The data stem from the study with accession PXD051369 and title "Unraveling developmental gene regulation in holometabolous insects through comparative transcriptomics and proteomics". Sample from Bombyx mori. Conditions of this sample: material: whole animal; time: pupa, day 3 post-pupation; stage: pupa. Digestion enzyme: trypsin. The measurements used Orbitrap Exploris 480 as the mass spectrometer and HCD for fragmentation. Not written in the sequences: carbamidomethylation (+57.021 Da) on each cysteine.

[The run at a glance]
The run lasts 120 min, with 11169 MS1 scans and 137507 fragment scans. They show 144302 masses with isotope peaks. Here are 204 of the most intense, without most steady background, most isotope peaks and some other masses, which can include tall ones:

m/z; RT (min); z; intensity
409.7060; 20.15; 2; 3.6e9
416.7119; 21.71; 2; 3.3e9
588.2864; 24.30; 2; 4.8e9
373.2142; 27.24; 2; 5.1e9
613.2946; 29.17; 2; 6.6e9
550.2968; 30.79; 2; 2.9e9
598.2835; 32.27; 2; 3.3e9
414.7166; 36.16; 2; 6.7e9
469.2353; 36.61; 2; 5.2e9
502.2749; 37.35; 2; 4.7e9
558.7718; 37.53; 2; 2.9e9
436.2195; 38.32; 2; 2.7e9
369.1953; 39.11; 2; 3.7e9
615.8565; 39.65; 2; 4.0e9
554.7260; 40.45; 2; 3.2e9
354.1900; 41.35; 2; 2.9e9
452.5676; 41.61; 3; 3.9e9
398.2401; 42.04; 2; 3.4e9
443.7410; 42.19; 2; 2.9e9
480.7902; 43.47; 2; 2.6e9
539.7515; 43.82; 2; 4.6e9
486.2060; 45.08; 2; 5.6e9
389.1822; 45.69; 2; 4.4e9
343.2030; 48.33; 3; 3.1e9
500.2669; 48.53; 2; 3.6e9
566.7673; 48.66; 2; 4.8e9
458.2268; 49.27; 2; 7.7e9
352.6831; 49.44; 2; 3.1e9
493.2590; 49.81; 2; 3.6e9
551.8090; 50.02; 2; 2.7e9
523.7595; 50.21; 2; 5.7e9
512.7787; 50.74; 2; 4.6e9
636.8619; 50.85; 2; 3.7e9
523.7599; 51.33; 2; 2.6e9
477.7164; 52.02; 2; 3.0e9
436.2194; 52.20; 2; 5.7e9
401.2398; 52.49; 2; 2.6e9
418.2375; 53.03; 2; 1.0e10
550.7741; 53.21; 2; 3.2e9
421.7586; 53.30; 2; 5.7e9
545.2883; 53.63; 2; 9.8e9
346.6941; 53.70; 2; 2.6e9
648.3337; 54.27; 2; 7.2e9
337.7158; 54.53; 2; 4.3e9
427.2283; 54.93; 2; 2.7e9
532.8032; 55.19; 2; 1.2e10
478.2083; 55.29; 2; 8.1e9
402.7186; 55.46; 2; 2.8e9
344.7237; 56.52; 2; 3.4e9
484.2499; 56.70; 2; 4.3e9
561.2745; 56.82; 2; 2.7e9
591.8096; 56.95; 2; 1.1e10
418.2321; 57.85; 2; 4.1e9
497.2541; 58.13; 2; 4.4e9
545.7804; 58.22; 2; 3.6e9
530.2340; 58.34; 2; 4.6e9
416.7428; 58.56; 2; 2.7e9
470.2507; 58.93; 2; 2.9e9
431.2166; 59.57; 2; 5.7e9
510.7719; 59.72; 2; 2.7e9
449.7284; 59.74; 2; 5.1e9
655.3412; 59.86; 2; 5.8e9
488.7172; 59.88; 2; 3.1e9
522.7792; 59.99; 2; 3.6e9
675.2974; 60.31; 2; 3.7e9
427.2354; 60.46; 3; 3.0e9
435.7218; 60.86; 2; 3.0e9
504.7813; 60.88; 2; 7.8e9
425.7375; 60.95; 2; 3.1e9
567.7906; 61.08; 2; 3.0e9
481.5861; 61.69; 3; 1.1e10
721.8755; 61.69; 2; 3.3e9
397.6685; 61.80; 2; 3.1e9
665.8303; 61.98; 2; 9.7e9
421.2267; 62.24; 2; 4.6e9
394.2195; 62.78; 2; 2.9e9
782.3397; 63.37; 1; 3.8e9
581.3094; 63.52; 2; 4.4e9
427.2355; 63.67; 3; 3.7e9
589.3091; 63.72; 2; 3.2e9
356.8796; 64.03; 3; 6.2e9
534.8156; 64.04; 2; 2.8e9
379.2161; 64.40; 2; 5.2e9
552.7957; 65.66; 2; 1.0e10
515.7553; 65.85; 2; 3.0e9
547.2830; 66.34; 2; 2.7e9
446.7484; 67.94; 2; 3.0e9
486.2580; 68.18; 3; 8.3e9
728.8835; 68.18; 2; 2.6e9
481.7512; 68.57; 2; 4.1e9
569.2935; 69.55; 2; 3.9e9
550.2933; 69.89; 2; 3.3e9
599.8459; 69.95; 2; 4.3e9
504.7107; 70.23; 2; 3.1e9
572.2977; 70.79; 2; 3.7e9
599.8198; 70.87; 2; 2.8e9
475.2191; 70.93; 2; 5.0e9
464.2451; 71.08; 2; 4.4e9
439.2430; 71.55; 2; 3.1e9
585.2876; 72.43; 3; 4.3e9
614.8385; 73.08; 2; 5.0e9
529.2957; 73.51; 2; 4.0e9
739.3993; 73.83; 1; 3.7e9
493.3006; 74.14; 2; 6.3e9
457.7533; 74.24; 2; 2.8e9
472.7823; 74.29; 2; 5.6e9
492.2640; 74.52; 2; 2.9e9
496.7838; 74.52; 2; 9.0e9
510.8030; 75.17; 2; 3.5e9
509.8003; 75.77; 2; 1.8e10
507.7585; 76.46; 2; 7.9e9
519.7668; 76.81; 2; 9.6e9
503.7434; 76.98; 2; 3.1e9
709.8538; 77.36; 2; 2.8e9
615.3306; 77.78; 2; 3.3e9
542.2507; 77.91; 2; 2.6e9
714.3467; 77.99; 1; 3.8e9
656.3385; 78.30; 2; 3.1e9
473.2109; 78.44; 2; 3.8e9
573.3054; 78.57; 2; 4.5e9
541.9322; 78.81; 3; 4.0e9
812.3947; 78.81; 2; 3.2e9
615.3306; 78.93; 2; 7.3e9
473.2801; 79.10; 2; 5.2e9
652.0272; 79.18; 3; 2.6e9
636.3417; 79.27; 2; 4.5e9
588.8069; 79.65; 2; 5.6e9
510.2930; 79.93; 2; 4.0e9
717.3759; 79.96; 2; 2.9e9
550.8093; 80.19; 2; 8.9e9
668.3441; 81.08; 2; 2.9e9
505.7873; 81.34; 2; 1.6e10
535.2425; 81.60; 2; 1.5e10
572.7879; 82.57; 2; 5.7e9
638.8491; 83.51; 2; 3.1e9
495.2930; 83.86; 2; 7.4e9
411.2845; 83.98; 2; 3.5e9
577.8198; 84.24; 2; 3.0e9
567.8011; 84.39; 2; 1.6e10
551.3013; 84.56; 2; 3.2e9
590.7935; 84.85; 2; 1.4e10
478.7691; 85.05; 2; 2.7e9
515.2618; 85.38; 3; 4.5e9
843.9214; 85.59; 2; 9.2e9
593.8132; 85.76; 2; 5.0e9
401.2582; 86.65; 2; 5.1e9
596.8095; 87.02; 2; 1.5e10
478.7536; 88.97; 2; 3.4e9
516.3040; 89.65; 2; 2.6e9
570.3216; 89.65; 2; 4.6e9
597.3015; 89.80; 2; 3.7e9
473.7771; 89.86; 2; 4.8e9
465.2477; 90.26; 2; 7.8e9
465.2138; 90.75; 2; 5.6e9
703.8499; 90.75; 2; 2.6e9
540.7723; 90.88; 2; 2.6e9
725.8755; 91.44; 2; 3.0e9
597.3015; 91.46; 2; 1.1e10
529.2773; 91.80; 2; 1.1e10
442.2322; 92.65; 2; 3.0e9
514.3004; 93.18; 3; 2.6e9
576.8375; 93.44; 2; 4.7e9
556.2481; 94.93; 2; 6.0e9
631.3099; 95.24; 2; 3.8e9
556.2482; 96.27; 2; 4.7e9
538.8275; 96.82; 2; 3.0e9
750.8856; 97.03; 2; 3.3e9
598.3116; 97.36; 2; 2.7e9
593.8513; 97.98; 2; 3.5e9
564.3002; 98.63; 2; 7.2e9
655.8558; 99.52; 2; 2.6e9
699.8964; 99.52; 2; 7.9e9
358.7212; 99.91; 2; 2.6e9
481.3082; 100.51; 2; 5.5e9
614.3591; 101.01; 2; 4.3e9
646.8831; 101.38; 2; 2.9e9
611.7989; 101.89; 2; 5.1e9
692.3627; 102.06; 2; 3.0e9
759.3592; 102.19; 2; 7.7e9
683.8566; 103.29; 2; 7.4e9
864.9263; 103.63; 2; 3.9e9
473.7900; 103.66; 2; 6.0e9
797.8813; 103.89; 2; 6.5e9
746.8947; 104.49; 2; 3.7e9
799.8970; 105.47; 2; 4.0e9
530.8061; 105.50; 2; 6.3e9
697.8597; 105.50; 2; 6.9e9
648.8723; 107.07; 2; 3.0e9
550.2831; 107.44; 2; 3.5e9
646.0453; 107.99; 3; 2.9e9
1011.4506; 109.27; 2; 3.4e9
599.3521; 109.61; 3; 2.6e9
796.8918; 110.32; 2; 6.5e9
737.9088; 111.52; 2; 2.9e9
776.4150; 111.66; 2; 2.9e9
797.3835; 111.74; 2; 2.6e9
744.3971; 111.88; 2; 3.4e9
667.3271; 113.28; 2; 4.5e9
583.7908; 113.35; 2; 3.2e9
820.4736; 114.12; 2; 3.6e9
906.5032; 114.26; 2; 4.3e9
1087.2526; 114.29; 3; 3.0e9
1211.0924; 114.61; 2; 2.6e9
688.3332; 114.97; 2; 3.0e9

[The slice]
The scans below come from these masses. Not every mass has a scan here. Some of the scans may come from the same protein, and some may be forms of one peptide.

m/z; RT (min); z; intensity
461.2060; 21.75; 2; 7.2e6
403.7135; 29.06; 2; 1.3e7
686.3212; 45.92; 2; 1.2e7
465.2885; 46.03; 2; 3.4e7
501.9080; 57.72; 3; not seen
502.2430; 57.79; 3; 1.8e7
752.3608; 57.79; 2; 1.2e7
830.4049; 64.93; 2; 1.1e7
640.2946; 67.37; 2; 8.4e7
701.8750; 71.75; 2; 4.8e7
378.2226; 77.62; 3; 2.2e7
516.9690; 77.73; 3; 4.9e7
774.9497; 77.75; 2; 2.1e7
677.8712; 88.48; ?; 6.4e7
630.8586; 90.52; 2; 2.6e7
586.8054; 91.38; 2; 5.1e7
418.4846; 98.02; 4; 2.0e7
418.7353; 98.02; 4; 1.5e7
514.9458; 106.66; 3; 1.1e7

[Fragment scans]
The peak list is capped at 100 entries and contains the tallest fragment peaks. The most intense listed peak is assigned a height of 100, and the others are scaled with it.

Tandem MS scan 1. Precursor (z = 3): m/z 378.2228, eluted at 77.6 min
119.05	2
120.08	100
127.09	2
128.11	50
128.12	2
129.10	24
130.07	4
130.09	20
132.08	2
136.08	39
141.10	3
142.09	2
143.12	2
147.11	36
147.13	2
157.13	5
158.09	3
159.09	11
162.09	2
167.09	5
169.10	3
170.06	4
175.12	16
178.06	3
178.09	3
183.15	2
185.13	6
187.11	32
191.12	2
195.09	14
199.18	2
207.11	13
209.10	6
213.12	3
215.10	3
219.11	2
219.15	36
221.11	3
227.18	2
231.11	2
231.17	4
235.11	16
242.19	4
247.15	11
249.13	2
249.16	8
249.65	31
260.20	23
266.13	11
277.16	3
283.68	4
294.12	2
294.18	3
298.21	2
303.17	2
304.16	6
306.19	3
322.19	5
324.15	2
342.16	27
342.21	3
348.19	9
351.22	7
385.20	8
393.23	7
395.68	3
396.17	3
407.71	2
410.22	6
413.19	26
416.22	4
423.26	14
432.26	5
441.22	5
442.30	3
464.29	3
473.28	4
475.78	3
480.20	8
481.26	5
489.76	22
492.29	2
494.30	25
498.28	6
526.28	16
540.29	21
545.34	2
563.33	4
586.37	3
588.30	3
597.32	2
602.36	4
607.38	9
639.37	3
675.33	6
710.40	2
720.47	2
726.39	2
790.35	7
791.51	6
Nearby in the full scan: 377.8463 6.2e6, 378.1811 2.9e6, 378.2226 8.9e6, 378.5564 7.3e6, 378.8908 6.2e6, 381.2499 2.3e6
Matches:
1. FGHAILAYLK (99%)
Source protein: Triokinase/FMN cyclase (A0A8R2R1K1)
Explained peaks: F immonium (120.08); Y immonium (136.08); y1 (147.11); b3 (342.16); b4 (413.19); y4 (494.30); y1-H2O (129.10); y2 (260.20); y1-NH3 (130.09); b5 (526.28); y3 (423.26); int. GHA (266.13); y5 (607.38); int. LAY (348.19); a4 (385.20); a5 (498.28); y7 (791.51); int. HAI (322.19); y2-H2O (242.19); b6 (639.37); y6 (720.47); b7 (710.40); b3-H2O (324.15); int. AIL (298.21)

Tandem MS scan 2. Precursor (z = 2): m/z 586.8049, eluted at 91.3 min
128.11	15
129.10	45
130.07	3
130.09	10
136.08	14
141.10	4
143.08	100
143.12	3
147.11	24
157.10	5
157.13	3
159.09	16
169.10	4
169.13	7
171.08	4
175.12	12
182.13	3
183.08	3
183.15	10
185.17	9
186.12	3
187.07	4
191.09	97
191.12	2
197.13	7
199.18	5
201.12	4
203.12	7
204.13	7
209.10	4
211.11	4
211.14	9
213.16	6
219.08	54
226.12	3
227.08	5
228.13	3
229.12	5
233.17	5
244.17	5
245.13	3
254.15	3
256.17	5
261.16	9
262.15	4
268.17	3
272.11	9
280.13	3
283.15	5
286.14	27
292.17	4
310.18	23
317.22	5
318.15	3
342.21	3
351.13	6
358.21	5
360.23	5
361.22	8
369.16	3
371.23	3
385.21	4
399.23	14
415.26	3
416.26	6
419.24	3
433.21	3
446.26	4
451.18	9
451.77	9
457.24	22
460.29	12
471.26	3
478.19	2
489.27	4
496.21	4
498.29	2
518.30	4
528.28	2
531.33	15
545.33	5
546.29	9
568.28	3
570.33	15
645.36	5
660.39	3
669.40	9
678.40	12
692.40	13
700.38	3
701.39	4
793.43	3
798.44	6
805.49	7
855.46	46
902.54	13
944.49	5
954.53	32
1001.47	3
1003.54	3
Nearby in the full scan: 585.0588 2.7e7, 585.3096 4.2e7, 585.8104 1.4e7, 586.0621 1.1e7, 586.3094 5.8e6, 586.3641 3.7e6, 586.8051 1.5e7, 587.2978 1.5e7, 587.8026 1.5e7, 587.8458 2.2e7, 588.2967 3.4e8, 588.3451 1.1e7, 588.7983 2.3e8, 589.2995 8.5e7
Matches:
1. SMVGEVLFYK (99%)
Source protein: Triokinase/FMN cyclase (A0A8R2R1K1)
Explained peaks: a2 (191.09); b2 (219.08); y7 (855.46); y1-H2O (129.10); y8 (954.53); int. VGE (286.14); y1 (147.11); y2 (310.18); y3 (457.24); y4 (570.33); int. GEVL (399.23); Y immonium (136.08); y1-NH3 (130.09); y5 (669.40); y6 (798.44); int. VLF (360.23); y2-H2O (292.17); int. VGEV (385.21); int. EVLF (489.27); int. EVL (342.21); b3 (318.15)

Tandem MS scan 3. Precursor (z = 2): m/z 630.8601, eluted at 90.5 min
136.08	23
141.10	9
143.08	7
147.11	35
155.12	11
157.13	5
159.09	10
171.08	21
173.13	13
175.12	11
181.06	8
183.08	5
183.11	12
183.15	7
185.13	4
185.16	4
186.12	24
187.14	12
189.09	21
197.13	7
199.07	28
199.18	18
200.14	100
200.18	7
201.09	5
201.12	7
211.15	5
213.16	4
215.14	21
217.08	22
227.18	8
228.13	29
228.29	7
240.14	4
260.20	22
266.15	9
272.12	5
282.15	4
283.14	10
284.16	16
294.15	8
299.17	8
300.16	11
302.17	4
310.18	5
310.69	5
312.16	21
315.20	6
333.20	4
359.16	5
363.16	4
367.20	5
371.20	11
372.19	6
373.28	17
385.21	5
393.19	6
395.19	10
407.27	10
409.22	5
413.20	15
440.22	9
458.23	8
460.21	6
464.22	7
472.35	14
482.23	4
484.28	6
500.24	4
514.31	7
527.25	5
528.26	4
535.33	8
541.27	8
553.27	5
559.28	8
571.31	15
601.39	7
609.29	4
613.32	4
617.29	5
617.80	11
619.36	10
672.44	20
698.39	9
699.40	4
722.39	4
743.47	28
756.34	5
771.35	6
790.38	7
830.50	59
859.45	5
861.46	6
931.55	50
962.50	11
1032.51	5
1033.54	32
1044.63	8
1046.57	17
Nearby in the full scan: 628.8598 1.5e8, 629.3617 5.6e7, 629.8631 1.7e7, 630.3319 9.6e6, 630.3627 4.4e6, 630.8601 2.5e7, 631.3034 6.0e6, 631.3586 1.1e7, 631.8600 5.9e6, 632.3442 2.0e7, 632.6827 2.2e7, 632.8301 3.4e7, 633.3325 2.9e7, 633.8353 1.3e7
Matches:
1. ESLTSAAEVLIK (99%)
Source protein: Triokinase/FMN cyclase (A0A8R2R1K1)
Explained peaks: y8 (830.50); y9 (931.55); y1 (147.11); b2-H2O (199.07); y7 (743.47); y2 (260.20); b2 (217.08); b3-H2O (312.16); a2 (189.09); y3 (373.28); b4-H2O (413.20); y4 (472.35); int. AEV (300.16); int. AAEV (371.20); y10 (1044.63); y5 (601.39); y10-NH3 2+ (514.31); b8-H2O (771.35); int. SAAE (359.16); int. AAE (272.12); b5-H2O (500.24); a3 (302.17); int. AEV-H2O (282.15)
Another precursor seems to contribute: NIATYYGAFIK, charge 2, m/z 630.83; its peaks: b2 (228.13); b3 (299.17); y3 (407.27); y5 (535.33); y6 (698.39); y8 (962.50); y9 (1033.54)

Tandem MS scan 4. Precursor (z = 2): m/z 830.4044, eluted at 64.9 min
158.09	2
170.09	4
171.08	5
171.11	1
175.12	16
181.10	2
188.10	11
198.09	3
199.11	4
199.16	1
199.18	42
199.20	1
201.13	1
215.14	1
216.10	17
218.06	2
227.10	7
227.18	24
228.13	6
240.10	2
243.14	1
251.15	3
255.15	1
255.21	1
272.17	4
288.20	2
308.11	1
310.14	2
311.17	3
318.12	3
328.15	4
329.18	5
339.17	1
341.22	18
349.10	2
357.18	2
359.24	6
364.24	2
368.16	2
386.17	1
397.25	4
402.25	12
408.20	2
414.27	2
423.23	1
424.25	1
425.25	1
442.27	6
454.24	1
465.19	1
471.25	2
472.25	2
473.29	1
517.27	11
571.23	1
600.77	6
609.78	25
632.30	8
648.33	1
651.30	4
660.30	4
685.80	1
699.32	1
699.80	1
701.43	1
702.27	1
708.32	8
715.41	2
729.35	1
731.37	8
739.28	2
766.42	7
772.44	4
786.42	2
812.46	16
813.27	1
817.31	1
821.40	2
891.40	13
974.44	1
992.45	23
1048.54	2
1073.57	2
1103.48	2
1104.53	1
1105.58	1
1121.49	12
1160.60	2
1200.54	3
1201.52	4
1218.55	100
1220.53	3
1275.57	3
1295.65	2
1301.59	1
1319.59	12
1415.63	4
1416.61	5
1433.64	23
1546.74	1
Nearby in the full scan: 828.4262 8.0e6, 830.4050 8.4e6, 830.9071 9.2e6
Matches:
1. IINTPETCVDDNLR (99%)
Source protein: Triokinase/FMN cyclase (A0A8R2R1K1)
Explained peaks: y10 (1218.55); a2 (199.18); y10 2+ (609.78); b2 (227.18); y8 (992.45); y12 (1433.64); b3 (341.22); int. NT (216.10); y1 (175.12); y7 (891.40); y9 (1121.49); y3 (402.25); y11 (1319.59); int. NT-CO (188.10); y4 (517.27); y5 (632.30); y12-H2O 2+ (708.32); y6 (731.37); int. PE (227.10); y10-H2O 2+ (600.77); b4 (442.27); int. IN (228.13); y12-NH3 (1416.61); int. INT (329.18); y11 2+ (660.30); int. TP (199.11); y12-H2O (1415.63); y11-H2O 2+ (651.30); int. TPE (328.15); y10-NH3 (1201.52); y10-H2O (1200.54); int. NT-H2O (198.09); int. INT-H2O (311.17); y9-H2O (1103.48); p-H2O 2+ (821.40); y1-NH3 (158.09); int. TPE-H2O (310.14); a4 (414.27); int. TP-H2O (181.10); y2 (288.20); int. TP-CO (171.11); y11-H2O (1301.59); y8-H2O (974.44); int. PETCVD (702.27); b4-H2O (424.25)

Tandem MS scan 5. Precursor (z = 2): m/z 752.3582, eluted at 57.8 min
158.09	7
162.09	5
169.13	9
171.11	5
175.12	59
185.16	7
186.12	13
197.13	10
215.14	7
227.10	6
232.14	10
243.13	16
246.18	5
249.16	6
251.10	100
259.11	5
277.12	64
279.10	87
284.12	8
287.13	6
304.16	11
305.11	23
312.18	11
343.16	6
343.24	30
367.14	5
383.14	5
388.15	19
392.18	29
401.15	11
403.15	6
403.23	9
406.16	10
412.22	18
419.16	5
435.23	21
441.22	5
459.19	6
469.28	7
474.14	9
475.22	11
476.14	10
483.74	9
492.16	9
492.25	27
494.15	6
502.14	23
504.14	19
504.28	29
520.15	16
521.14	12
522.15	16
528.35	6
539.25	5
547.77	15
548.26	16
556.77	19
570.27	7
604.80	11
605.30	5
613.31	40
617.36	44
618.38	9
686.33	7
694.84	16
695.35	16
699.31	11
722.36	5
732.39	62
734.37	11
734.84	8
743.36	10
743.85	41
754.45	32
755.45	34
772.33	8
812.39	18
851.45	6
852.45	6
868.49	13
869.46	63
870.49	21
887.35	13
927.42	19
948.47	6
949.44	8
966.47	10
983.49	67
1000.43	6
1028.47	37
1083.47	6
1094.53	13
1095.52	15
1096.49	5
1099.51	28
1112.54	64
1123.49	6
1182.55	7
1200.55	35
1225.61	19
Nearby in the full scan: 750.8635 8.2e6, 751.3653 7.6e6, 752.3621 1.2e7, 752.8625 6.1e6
Matches:
1. DYLENHDITVER (99%)
Source protein: Triokinase/FMN cyclase (A0A8R2R1K1)
Explained peaks: a2 (251.10); b2 (279.10); y8 (983.49); y9 (1112.54); y7 (869.46); y6 (732.39); y1 (175.12); y5 (617.36); p-NH3 2+ (743.85); y10 2+ (613.31); b10 (1200.55); y4 (504.28); b3 (392.18); y8 2+ (492.25); y7 2+ (435.23); y9 2+ (556.77); y10 (1225.61); y9-NH3 2+ (548.26); y11 2+ M+1 (695.35); int. LE (243.13); y11 2+ (694.84); y9-NH3 (1095.52); y9-H2O 2+ (547.77); b7 (887.35); y9-H2O (1094.53); y10-NH3 2+ (604.80); y2 (304.16); int. IT-H2O (197.13); y8-NH3 (966.47); p-H2O 2+ (743.36); y3 (403.23); y8-NH3 2+ (483.74); b6 (772.33); b10-H2O (1182.55); y11-NH3 2+ (686.33); int. IT (215.14); y1-NH3 (158.09); b8 (1000.43); y2-NH3 (287.13); b9-H2O (1083.47); y7-H2O (851.45); int. NHD (367.14)

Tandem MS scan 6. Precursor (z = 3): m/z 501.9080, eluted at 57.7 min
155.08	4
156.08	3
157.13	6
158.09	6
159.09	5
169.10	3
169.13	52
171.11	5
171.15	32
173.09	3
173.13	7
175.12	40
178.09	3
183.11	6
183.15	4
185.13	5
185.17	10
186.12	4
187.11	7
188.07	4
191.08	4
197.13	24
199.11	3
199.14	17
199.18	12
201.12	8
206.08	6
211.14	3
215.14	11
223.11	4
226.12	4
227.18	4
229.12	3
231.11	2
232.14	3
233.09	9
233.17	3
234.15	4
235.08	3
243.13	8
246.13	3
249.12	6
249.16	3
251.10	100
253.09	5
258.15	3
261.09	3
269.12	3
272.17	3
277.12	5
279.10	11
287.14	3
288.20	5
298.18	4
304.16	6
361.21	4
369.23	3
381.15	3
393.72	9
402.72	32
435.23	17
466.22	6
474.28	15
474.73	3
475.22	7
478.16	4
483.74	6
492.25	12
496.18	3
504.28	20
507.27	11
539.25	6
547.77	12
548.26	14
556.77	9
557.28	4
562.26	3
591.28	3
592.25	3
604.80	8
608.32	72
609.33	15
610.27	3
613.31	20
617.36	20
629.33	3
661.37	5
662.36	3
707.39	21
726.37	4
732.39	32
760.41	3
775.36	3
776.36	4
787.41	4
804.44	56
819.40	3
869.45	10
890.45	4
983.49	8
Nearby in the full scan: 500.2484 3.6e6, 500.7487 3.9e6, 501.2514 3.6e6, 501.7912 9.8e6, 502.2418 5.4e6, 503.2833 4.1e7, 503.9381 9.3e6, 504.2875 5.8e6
Same neutral mass as scan 5, in a different charge state and at about the same time. Shared peaks include scan 5's y5, y6, y7, y7 2+, y8, y8 2+, y9 2+ and y10 2+.
Matches:
1. DYLENHDITVER (99%)
Source protein: Triokinase/FMN cyclase (A0A8R2R1K1)
Explained peaks: a2 (251.10); y1 (175.12); y6 (732.39); y10 2+ (613.31); y5 (617.36); y4 (504.28); y7 2+ (435.23); y9-NH3 2+ (548.26); y9-H2O 2+ (547.77); y8 2+ (492.25); b2 (279.10); y7 (869.45); y9 2+ (556.77); y8 (983.49); y10-NH3 2+ (604.80); y8-NH3 2+ (483.74); y2 (304.16); y1-NH3 (158.09); b2-H2O (261.09); y2-NH3 (287.14); int. ENHD (496.18); int. ENH (381.15)

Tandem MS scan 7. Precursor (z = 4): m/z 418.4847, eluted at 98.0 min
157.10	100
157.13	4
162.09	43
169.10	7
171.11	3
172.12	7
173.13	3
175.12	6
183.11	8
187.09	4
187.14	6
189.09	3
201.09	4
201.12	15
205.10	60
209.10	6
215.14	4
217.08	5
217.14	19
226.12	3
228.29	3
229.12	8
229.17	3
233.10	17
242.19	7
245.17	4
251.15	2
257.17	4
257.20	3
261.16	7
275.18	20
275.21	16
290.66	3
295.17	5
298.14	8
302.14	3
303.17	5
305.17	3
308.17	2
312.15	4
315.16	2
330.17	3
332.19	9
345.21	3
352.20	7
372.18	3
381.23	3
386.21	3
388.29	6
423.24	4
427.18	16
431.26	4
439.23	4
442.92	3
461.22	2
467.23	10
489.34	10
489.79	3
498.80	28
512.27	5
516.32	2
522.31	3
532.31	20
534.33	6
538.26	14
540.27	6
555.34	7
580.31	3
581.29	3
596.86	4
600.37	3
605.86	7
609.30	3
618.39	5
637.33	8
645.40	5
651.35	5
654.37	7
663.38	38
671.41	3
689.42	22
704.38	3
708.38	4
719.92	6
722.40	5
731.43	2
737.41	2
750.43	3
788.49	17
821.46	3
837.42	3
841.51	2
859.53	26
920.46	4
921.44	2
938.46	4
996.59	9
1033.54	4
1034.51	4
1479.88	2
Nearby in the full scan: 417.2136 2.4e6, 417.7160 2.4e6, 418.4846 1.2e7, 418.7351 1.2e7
Matches:
1. TMLDTLHAVAETLKK (99%)
Source protein: Triokinase/FMN cyclase (A0A8R2R1K1)
Explained peaks: a2 (205.10); y12 2+ (663.38); y9 2+ (498.80); y8 (859.53); y6 (689.42); b2 (233.10); y7 (788.49); y2 (275.21); y4 (489.34); int. DTLH (467.23); y12 4+ (332.19); y9 (996.59); int. TLH (352.20); y12-H2O 2+ (654.37); y11 2+ (605.86); y10 2+ (555.34); y3 (388.29); y13 2+ (719.92); y5 (618.39); int. TLHA (423.24); int. LDT-H2O (312.15); y4 2+ (245.17); y11-H2O 2+ (596.86); int. LDT (330.17); y6-H2O (671.41); y2-H2O (257.20); int. AET (302.14); y9-H2O 2+ (489.79); y5-H2O (600.37); y6 2+ (345.21); y8-H2O (841.51)

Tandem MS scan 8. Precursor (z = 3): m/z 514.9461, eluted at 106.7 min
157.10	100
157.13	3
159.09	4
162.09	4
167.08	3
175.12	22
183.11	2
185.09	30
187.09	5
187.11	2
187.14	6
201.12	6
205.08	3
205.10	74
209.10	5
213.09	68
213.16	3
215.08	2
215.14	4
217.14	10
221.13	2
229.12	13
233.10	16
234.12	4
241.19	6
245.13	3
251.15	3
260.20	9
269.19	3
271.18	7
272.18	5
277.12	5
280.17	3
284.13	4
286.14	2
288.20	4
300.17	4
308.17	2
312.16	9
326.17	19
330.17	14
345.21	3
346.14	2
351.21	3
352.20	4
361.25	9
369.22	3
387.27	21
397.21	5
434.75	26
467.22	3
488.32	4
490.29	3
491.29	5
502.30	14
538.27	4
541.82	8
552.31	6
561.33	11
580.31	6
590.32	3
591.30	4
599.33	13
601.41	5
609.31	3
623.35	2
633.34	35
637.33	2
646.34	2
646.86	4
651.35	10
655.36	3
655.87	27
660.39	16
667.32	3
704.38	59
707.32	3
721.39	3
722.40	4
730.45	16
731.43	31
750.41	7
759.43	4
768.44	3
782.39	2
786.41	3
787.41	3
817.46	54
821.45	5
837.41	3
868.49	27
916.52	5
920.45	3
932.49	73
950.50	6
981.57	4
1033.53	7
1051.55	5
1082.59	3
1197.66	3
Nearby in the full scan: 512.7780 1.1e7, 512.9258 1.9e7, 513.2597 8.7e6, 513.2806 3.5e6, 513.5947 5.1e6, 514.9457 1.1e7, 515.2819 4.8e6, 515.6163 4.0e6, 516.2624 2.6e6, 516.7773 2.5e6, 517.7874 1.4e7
Compared with scan 7, the neutral mass is about 128.09 Da lighter. Shared peaks include that scan's b2. Moved by the same mass: that scan's y3 to 260.20 (y2 here), y4 to 361.25 (y3 here), y5 to 490.29 (y4 here), y6 to 561.33 (y5 here), y7 to 660.39 (y6 here).
Matches:
1. TMLDTLHAVAETLK (99%)
Source protein: Triokinase/FMN cyclase (A0A8R2R1K1)
Explained peaks: a2 (205.10); y7 (731.43); y8 (868.49); y12 2+ (655.87); y8 2+ (434.75); b2 (233.10); y6 (660.39); int. LDT (330.17); y11 2+ (599.33); y5 (561.33); y2 (260.20); int. LDT-H2O (312.16); y3 (361.25); y10 2+ (541.82); y9 2+ (491.29); y9 (981.57); int. TLH (352.20); y12-H2O 2+ (646.86); y11-H2O 2+ (590.32); int. DTLH (467.22); y13 2+ (721.39); y4 (490.29); y11 (1197.66); b2-H2O (215.08); int. HAV (308.17)
Another precursor seems to contribute: LWELLLSR, charge 2, m/z 515.31; its peaks: y1 (175.12); y4 (488.32); y5 (601.41); y6 (730.45); y7 (916.52)

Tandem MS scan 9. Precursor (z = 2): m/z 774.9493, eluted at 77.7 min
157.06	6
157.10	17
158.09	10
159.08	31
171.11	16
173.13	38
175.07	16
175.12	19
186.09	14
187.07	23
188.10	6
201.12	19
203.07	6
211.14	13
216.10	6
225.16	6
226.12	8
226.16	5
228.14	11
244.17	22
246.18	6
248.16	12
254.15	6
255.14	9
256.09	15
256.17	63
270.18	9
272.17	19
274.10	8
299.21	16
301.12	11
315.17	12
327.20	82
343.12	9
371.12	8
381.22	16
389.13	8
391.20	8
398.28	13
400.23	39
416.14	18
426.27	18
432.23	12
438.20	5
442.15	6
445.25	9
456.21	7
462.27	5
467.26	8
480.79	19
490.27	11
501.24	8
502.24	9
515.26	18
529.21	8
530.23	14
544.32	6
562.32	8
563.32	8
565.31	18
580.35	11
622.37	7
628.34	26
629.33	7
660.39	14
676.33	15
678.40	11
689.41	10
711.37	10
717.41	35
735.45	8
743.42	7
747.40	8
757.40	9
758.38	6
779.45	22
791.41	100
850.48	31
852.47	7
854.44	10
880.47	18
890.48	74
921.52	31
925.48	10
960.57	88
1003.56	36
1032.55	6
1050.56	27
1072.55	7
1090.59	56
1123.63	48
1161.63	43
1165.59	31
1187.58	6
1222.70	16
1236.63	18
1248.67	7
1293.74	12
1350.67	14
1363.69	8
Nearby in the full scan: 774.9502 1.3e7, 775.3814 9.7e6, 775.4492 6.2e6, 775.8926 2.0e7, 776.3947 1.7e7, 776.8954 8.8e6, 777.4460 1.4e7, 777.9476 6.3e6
Matches:
1. GVVAVYPQLQLHPK (99%)
Source protein: Triokinase/FMN cyclase (A0A8R2R1K1)
Explained peaks: y8 (960.57); b4 (327.20); b3 (256.17); y9 (1123.63); int. PQLQLH (717.41); y2 (244.17); y8 2+ (480.79); b5 (426.27); b2 (157.10); y3 (381.22); a4 (299.21); y10 (1222.70); a5 (398.28); y11 (1293.74); int. PQLQL (580.35); int. VVA (270.18); y6 (735.45); int. PQLQ (467.26); y9 2+ (562.32); y5 (622.37); y2-H2O (226.16)
Another precursor seems to contribute: SINADEAATLGAVYR, charge 2, m/z 775.90; its peaks: y1 (175.12); b2 (201.12); b3 (315.17); b5 (501.24); y5 (565.31); y7 (779.45); y8 (850.48); y9 (921.52); y10 (1050.56); y11 (1165.59); y12 (1236.63); y13 (1350.67)

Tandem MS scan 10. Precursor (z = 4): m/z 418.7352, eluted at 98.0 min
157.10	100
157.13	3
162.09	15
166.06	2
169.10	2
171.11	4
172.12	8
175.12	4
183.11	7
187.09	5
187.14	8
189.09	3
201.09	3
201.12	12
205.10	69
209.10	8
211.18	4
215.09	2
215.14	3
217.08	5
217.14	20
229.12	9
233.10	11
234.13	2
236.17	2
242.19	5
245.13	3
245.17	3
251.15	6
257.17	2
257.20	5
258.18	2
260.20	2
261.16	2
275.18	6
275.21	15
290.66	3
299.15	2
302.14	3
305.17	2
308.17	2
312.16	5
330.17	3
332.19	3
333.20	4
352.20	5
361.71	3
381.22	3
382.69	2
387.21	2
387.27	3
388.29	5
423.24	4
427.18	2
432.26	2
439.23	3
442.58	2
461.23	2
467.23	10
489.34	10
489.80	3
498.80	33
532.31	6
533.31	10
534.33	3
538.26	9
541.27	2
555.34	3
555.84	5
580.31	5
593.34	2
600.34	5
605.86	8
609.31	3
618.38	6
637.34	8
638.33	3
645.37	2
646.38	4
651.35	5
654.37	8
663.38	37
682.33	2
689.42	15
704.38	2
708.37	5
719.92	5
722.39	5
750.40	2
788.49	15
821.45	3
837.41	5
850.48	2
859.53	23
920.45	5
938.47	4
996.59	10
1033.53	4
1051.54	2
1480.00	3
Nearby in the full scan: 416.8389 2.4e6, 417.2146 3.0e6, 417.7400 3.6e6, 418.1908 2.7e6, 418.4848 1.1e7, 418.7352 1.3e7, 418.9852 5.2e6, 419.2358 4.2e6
Matches:
1. TMLDTLHAVAETLKK at M+1 (99%)
Source protein: Triokinase/FMN cyclase (A0A8R2R1K1)
Explained peaks: a2 (205.10); y12 2+ (663.38); y9 2+ (498.80); y8 (859.53); y2 (275.21); y6 (689.42); y7 (788.49); b2 (233.10); int. DTLH (467.23); y9 (996.59); y4 (489.34); y11 2+ (605.86); y12-H2O 2+ (654.37); y5 (618.38); y3 (388.29); y10 2+ M+1 (555.84); y13 2+ (719.92); int. TLH (352.20); y2-H2O (257.20); int. LDT-H2O (312.16); int. TLHA (423.24); y4 2+ (245.17); y12 4+ (332.19); int. LDT (330.17); y10 2+ (555.34); y9-H2O 2+ (489.80); int. AET (302.14); int. HAV (308.17); y4-H2O 2+ (236.17); y12 3+ (442.58); b2-H2O (215.09); y2-NH3 (258.18)

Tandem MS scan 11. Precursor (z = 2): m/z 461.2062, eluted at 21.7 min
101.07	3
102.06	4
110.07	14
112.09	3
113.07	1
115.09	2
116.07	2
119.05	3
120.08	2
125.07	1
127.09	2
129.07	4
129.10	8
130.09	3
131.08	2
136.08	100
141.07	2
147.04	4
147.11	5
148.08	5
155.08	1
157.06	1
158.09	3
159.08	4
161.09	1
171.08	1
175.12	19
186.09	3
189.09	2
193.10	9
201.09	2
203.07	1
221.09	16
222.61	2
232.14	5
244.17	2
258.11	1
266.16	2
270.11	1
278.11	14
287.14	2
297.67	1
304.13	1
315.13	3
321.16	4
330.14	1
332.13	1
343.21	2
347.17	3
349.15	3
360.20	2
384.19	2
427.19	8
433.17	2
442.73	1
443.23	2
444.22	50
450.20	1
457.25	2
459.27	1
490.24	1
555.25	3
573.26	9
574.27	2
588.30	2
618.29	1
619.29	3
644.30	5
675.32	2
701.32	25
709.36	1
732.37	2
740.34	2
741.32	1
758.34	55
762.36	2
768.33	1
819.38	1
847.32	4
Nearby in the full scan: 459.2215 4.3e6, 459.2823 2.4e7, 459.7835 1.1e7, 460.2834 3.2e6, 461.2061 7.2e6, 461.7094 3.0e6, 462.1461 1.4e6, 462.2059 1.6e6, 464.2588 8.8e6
Matches:
1. YGGAEPGDR (99%)
Source protein: Triokinase/FMN cyclase (A0A8R2R1K1)
Explained peaks: Y immonium (136.08); y8 (758.34); y4 (444.22); y7 (701.32); y1 (175.12); b2 (221.09); b3 (278.11); a2 (193.10); y5 (573.26); y4-NH3 (427.19); y6 (644.30); E immonium (102.06); int. GA (129.07); a4 (321.16); y1-NH3 (158.09); int. GA-CO (101.07); y3 (347.17); int. GGA (186.09); b4 (349.15); R-NH3 immonium (112.09); int. GGAE (315.13); y5-H2O (555.25); int. AE (201.09); y5 2+ (287.14); int. PG-CO (127.09); y4 2+ (222.61); y8-H2O (740.34); int. PGD (270.11); y8-NH3 (741.32); int. PG (155.08); y3-NH3 (330.14); int. GAE (258.11)

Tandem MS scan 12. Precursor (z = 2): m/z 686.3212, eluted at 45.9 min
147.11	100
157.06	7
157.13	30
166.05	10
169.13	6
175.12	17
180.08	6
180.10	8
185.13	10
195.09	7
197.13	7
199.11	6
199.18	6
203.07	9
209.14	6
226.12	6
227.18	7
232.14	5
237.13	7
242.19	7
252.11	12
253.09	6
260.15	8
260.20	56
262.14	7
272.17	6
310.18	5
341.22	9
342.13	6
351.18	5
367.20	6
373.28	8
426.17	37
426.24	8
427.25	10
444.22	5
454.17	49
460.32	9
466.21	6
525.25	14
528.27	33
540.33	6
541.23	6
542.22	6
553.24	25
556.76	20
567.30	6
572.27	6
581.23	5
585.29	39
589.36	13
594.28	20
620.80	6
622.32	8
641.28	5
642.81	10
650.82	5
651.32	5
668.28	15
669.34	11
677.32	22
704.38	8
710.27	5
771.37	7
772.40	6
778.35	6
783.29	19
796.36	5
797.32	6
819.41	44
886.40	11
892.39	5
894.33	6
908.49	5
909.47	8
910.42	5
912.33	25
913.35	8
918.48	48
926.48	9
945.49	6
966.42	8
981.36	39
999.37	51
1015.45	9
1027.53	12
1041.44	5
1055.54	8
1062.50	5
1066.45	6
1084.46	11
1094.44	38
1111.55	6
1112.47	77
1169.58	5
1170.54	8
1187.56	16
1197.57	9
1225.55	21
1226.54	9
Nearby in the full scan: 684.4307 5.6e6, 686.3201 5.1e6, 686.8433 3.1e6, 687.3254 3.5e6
Matches:
1. SDGGHVDDESLLK (99%)
Source protein: Triokinase/FMN cyclase (A0A8R2R1K1)
Explained peaks: y1 (147.11); y2 (260.20); b10 (999.37); b5 (454.17); y8 (918.48); y7 (819.41); b10-H2O (981.36); y11 2+ (585.29); b11-H2O (1094.44); a5 (426.17); y9 2+ (528.27); b9 (912.33); b6 (553.24); p-H2O 2+ (677.32); b8 (783.29); a6 (525.25); y5 (589.36); int. GGH (252.11); y12 2+ (642.81); b2 (203.07); y4 (460.32); y3 (373.28); y6 (704.38); y9 (1055.54); int. GH (195.09); y2-H2O (242.19); int. LL (227.18); b9-H2O (894.33); int. LL-CO (199.18); y11 (1169.58); int. GGHV (351.18)

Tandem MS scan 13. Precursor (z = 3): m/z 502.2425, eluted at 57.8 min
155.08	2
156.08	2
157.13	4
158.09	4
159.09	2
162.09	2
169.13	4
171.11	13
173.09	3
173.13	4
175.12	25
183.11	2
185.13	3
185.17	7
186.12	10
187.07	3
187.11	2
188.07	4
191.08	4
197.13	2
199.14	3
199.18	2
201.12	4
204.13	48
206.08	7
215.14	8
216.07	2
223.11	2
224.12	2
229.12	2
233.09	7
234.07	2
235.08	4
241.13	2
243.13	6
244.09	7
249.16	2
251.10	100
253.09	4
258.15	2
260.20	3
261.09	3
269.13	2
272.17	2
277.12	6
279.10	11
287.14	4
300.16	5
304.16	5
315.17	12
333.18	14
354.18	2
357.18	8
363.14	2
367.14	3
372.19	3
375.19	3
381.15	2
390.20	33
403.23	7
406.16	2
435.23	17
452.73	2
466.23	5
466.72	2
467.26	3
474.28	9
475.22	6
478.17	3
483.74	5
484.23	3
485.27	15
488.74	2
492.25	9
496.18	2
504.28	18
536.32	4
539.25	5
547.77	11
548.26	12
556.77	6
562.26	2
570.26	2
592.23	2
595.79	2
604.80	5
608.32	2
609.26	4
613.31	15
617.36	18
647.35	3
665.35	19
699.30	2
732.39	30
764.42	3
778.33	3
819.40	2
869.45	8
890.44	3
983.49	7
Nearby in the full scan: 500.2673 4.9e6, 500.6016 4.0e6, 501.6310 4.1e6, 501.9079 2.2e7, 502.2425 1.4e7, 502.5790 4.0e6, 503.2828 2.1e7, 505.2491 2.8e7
Matches:
1. DYLENHDITVER at M+1 (99%)
Source protein: Triokinase/FMN cyclase (A0A8R2R1K1)
Explained peaks: a2 (251.10); y6 (732.39); y1 (175.12); y4 (504.28); y5 (617.36); y7 2+ (435.23); y10 2+ (613.31); y9-NH3 2+ (548.26); y9-H2O 2+ (547.77); b2 (279.10); y8 2+ (492.25); y7 (869.45); int. LEN (357.18); int. IT (215.14); int. EN (244.09); y8 (983.49); y3 (403.23); y9 2+ (556.77); int. LE (243.13); y10-NH3 2+ (604.80); y2 (304.16); y8-NH3 2+ (483.74); int. TV (201.12); y2-NH3 (287.14); y1-NH3 (158.09); int. TV-CO (173.13); int. NHD (367.14); b2-H2O (261.09); int. IT-H2O (197.13); int. TV-H2O (183.11); int. ENHD (496.18); int. DI (229.12); int. ENH-H2O (363.14); int. ENH (381.15)

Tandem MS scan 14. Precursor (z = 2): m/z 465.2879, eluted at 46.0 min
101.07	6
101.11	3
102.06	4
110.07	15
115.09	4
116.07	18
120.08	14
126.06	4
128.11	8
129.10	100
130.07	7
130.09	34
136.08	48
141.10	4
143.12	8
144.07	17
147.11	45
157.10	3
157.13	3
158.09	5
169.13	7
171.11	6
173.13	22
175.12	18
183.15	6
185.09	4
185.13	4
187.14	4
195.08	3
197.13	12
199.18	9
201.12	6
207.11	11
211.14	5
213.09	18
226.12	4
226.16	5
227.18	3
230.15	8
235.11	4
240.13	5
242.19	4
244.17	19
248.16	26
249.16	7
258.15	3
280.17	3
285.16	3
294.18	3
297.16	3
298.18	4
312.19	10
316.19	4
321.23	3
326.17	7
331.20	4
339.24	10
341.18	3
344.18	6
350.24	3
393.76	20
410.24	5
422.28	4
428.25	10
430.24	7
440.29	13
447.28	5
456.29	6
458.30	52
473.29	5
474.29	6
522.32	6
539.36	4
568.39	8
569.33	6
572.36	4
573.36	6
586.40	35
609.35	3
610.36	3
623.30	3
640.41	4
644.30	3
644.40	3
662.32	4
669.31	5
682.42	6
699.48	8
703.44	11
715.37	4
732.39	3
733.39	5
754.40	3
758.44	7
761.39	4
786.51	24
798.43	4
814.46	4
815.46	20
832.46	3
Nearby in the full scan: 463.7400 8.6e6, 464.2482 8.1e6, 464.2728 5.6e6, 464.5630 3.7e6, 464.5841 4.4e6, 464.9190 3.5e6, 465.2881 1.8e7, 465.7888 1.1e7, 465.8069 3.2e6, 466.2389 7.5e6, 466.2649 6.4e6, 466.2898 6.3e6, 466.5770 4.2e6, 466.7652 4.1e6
Matches:
1. [+42.0106]-TSIKPITK (99%)
Source protein: Triokinase/FMN cyclase (A0A8R2R1K1)
Explained peaks: y1-H2O (129.10); y4 (458.30); y1 (147.11); y5 (586.40); y1-NH3 (130.09); y2 (248.16); y7 (786.51); y7 2+ (393.76); b2-H2O (213.09); a1 (116.07); b1 (144.07); y4-H2O (440.29); int. PIT (312.19); int. IKP (339.24); y5-H2O (568.39); y2-H2O (230.15); y6 (699.48); b3-H2O (326.17); p-H2O 2+ (456.29); b6 (682.42); b3 (344.18); b5 (569.33); a3 (316.19); K immonium (101.11); y6 2+ (350.24); int. PIT-H2O (294.18)

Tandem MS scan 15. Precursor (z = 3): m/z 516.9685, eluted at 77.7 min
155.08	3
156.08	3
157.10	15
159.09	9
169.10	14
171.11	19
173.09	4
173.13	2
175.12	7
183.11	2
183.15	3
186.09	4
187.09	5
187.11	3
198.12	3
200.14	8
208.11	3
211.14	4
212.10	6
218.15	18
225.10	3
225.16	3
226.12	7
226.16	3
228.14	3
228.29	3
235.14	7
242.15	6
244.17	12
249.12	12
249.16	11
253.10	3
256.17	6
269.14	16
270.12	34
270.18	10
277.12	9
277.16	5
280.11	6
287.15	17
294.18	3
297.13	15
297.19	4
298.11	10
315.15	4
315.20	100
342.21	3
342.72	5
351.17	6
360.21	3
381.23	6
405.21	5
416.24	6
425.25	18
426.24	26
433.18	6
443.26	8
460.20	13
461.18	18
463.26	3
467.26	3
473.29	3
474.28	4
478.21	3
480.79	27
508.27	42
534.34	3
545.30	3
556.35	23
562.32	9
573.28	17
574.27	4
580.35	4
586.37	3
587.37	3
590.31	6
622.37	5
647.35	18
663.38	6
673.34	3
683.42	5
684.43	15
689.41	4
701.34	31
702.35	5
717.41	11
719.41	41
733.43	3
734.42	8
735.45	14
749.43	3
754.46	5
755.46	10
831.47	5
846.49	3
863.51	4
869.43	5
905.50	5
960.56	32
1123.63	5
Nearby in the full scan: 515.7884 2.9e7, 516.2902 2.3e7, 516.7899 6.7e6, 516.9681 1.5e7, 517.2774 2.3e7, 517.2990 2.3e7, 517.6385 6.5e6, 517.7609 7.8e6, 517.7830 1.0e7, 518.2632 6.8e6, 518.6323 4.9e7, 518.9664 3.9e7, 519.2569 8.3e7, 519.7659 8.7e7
The same neutral mass as scan 9, in a different charge state and at about the same time. The peaks in common include scan 9's y2, y3, y5, y6, y8, y8 2+, y9 and y9 2+.
Matches:
1. GVVAVYPQLQLHPK (90%)
Source protein: Triokinase/FMN cyclase (A0A8R2R1K1)
Explained peaks: y8 (960.56); y8 2+ (480.79); b2 (157.10); y6 (735.45); y2 (244.17); y9 2+ (562.32); b3 (256.17); y3 (381.23); y5 (622.37); y9 (1123.63); y7 (863.51); y2-H2O (226.16); y7-NH3 (846.49)
Another precursor seems to contribute: FEAPLLNAR, charge 2, m/z 515.79; its peaks: y1 (175.12); b2 (277.12); y4 (473.29); y5 (586.37); y6 (683.42); y7 (754.46)

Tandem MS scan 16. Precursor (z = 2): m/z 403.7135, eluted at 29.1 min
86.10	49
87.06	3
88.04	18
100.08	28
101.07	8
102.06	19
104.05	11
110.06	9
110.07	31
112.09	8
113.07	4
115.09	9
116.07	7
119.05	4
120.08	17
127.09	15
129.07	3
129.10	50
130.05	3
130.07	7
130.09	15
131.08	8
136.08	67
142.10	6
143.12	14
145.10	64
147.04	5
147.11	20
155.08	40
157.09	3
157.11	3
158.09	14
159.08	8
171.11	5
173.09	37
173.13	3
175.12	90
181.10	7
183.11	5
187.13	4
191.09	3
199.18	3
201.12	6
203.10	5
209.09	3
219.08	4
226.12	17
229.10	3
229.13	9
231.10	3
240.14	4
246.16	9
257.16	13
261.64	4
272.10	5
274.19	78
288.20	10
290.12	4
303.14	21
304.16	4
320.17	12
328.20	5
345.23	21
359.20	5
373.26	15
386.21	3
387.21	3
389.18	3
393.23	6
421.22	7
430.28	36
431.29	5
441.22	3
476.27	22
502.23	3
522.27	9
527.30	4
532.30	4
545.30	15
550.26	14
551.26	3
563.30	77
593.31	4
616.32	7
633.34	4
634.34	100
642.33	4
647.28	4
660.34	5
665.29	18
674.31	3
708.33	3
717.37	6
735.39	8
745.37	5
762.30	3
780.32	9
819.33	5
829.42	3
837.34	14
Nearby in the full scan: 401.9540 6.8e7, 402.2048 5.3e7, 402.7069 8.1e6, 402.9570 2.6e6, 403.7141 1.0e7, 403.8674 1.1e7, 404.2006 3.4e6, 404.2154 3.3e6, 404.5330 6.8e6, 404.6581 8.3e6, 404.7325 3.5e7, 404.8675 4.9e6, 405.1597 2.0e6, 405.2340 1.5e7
Matches:
1. ATASMVAR (99%)
Source protein: Triokinase/FMN cyclase (A0A8R2R1K1)
Explained peaks: y6 (634.34); y1 (175.12); y5 (563.30); a2 (145.10); b2-H2O (155.08); b2 (173.09); y4 (476.27); y3 (345.23); b3-H2O (226.12); y1-NH3 (158.09); M immonium (104.05); y2-NH3 (229.13); y2 (246.16); y7 (735.39); R-NH3 immonium (112.09); y6-H2O (616.32); y7-H2O (717.37); y3-NH3 (328.20); int. ASM (290.12)
Another precursor seems to contribute: YRTEDDGVVR, charge 3, m/z 403.87; its peaks: y2 (274.19); b2 (320.17); y3 (373.26); b3 (421.22); y4 (430.28); y5 (545.30); b4 (550.26); y6 (660.34); b5 (665.29); b6 (780.32); b7 (837.34)

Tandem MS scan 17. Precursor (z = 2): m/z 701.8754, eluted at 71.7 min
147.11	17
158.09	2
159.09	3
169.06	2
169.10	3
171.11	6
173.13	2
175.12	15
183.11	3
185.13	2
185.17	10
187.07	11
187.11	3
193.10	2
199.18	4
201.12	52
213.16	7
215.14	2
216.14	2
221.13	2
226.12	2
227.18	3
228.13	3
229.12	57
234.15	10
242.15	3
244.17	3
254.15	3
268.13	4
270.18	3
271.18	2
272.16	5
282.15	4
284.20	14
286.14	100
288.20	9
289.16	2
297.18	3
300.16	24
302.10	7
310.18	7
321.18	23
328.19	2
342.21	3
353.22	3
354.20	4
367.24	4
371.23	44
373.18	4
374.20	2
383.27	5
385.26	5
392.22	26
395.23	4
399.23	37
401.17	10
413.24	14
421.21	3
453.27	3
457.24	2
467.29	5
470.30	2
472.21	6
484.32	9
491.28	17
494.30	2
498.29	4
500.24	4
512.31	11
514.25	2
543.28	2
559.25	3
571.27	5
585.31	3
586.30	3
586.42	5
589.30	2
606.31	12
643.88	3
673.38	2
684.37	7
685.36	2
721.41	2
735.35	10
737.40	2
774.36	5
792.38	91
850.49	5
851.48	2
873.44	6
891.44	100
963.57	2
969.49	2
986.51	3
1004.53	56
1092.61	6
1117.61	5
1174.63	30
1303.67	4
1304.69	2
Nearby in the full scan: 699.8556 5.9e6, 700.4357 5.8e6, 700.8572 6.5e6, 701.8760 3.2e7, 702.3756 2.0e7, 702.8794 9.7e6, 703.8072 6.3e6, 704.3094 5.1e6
Matches:
1. VEGLIVGEDVASSK (99%)
Source protein: Triokinase/FMN cyclase (A0A8R2R1K1)
Explained peaks: b3 (286.14); y9 (891.44); y8 (792.38); b2 (229.12); y10 (1004.53); a2 (201.12); a4 (371.23); b4 (399.23); y12 (1174.63); y4 (392.22); int. EGL (300.16); y3 (321.18); y5 (491.28); y1 (147.11); int. GLI (284.20); int. EGLI (413.24); y6 (606.31); int. EG (187.07); b5 (512.31); int. IV-CO (185.17); y7 (735.35); int. VGED (401.17); y2 (234.15); a5 (484.32); int. GED (302.10); int. IV (213.16); int. GL (171.11); y9-H2O (873.44); y8-H2O (774.36); y11 (1117.61); int. GLIV (383.27); y13 (1303.67); int. EGL-H2O (282.15); int. LI-CO (199.18); b3-H2O (268.13); int. LI (227.18); y10-H2O (986.51); int. IVG (270.18); b5-H2O (494.30); y2-H2O (216.14); y4-H2O (374.20); int. EG-H2O (169.06)

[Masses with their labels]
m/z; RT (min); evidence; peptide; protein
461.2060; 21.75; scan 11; YGGAEPGDR; Triokinase/FMN cyclase (A0A8R2R1K1)
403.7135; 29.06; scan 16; ATASMVAR; Triokinase/FMN cyclase (A0A8R2R1K1)
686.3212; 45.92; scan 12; SDGGHVDDESLLK; Triokinase/FMN cyclase (A0A8R2R1K1)
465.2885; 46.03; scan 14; [+42.0106]-TSIKPITK; Triokinase/FMN cyclase (A0A8R2R1K1)
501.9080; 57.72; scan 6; DYLENHDITVER; Triokinase/FMN cyclase (A0A8R2R1K1)
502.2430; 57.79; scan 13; DYLENHDITVER at M+1; Triokinase/FMN cyclase (A0A8R2R1K1)
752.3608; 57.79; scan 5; DYLENHDITVER; Triokinase/FMN cyclase (A0A8R2R1K1)
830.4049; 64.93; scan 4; IINTPETCVDDNLR; Triokinase/FMN cyclase (A0A8R2R1K1)
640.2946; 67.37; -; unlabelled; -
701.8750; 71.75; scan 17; VEGLIVGEDVASSK; Triokinase/FMN cyclase (A0A8R2R1K1)
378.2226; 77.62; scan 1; FGHAILAYLK; Triokinase/FMN cyclase (A0A8R2R1K1)
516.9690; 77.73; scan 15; GVVAVYPQLQLHPK; Triokinase/FMN cyclase (A0A8R2R1K1)
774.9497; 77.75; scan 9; GVVAVYPQLQLHPK; Triokinase/FMN cyclase (A0A8R2R1K1)
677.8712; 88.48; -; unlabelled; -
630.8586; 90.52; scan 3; ESLTSAAEVLIK; Triokinase/FMN cyclase (A0A8R2R1K1)
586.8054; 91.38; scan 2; SMVGEVLFYK; Triokinase/FMN cyclase (A0A8R2R1K1)
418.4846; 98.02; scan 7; TMLDTLHAVAETLKK; Triokinase/FMN cyclase (A0A8R2R1K1)
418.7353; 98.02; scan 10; TMLDTLHAVAETLKK at M+1; Triokinase/FMN cyclase (A0A8R2R1K1)
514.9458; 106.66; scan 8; TMLDTLHAVAETLK; Triokinase/FMN cyclase (A0A8R2R1K1)

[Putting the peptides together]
- Scans 1, 2, 3, 4, 5, 6, 7, 8, 9, 10, 11, 12, 13, 14, 15, 16 and 17: 13 peptides of Triokinase/FMN cyclase (A0A8R2R1K1). These scans cover residues 2-9, 11-38, 136-149, 156-165, 286-297, 349-361, 383-394, 418-427, 493-516 and 539-546 of its 583 residues.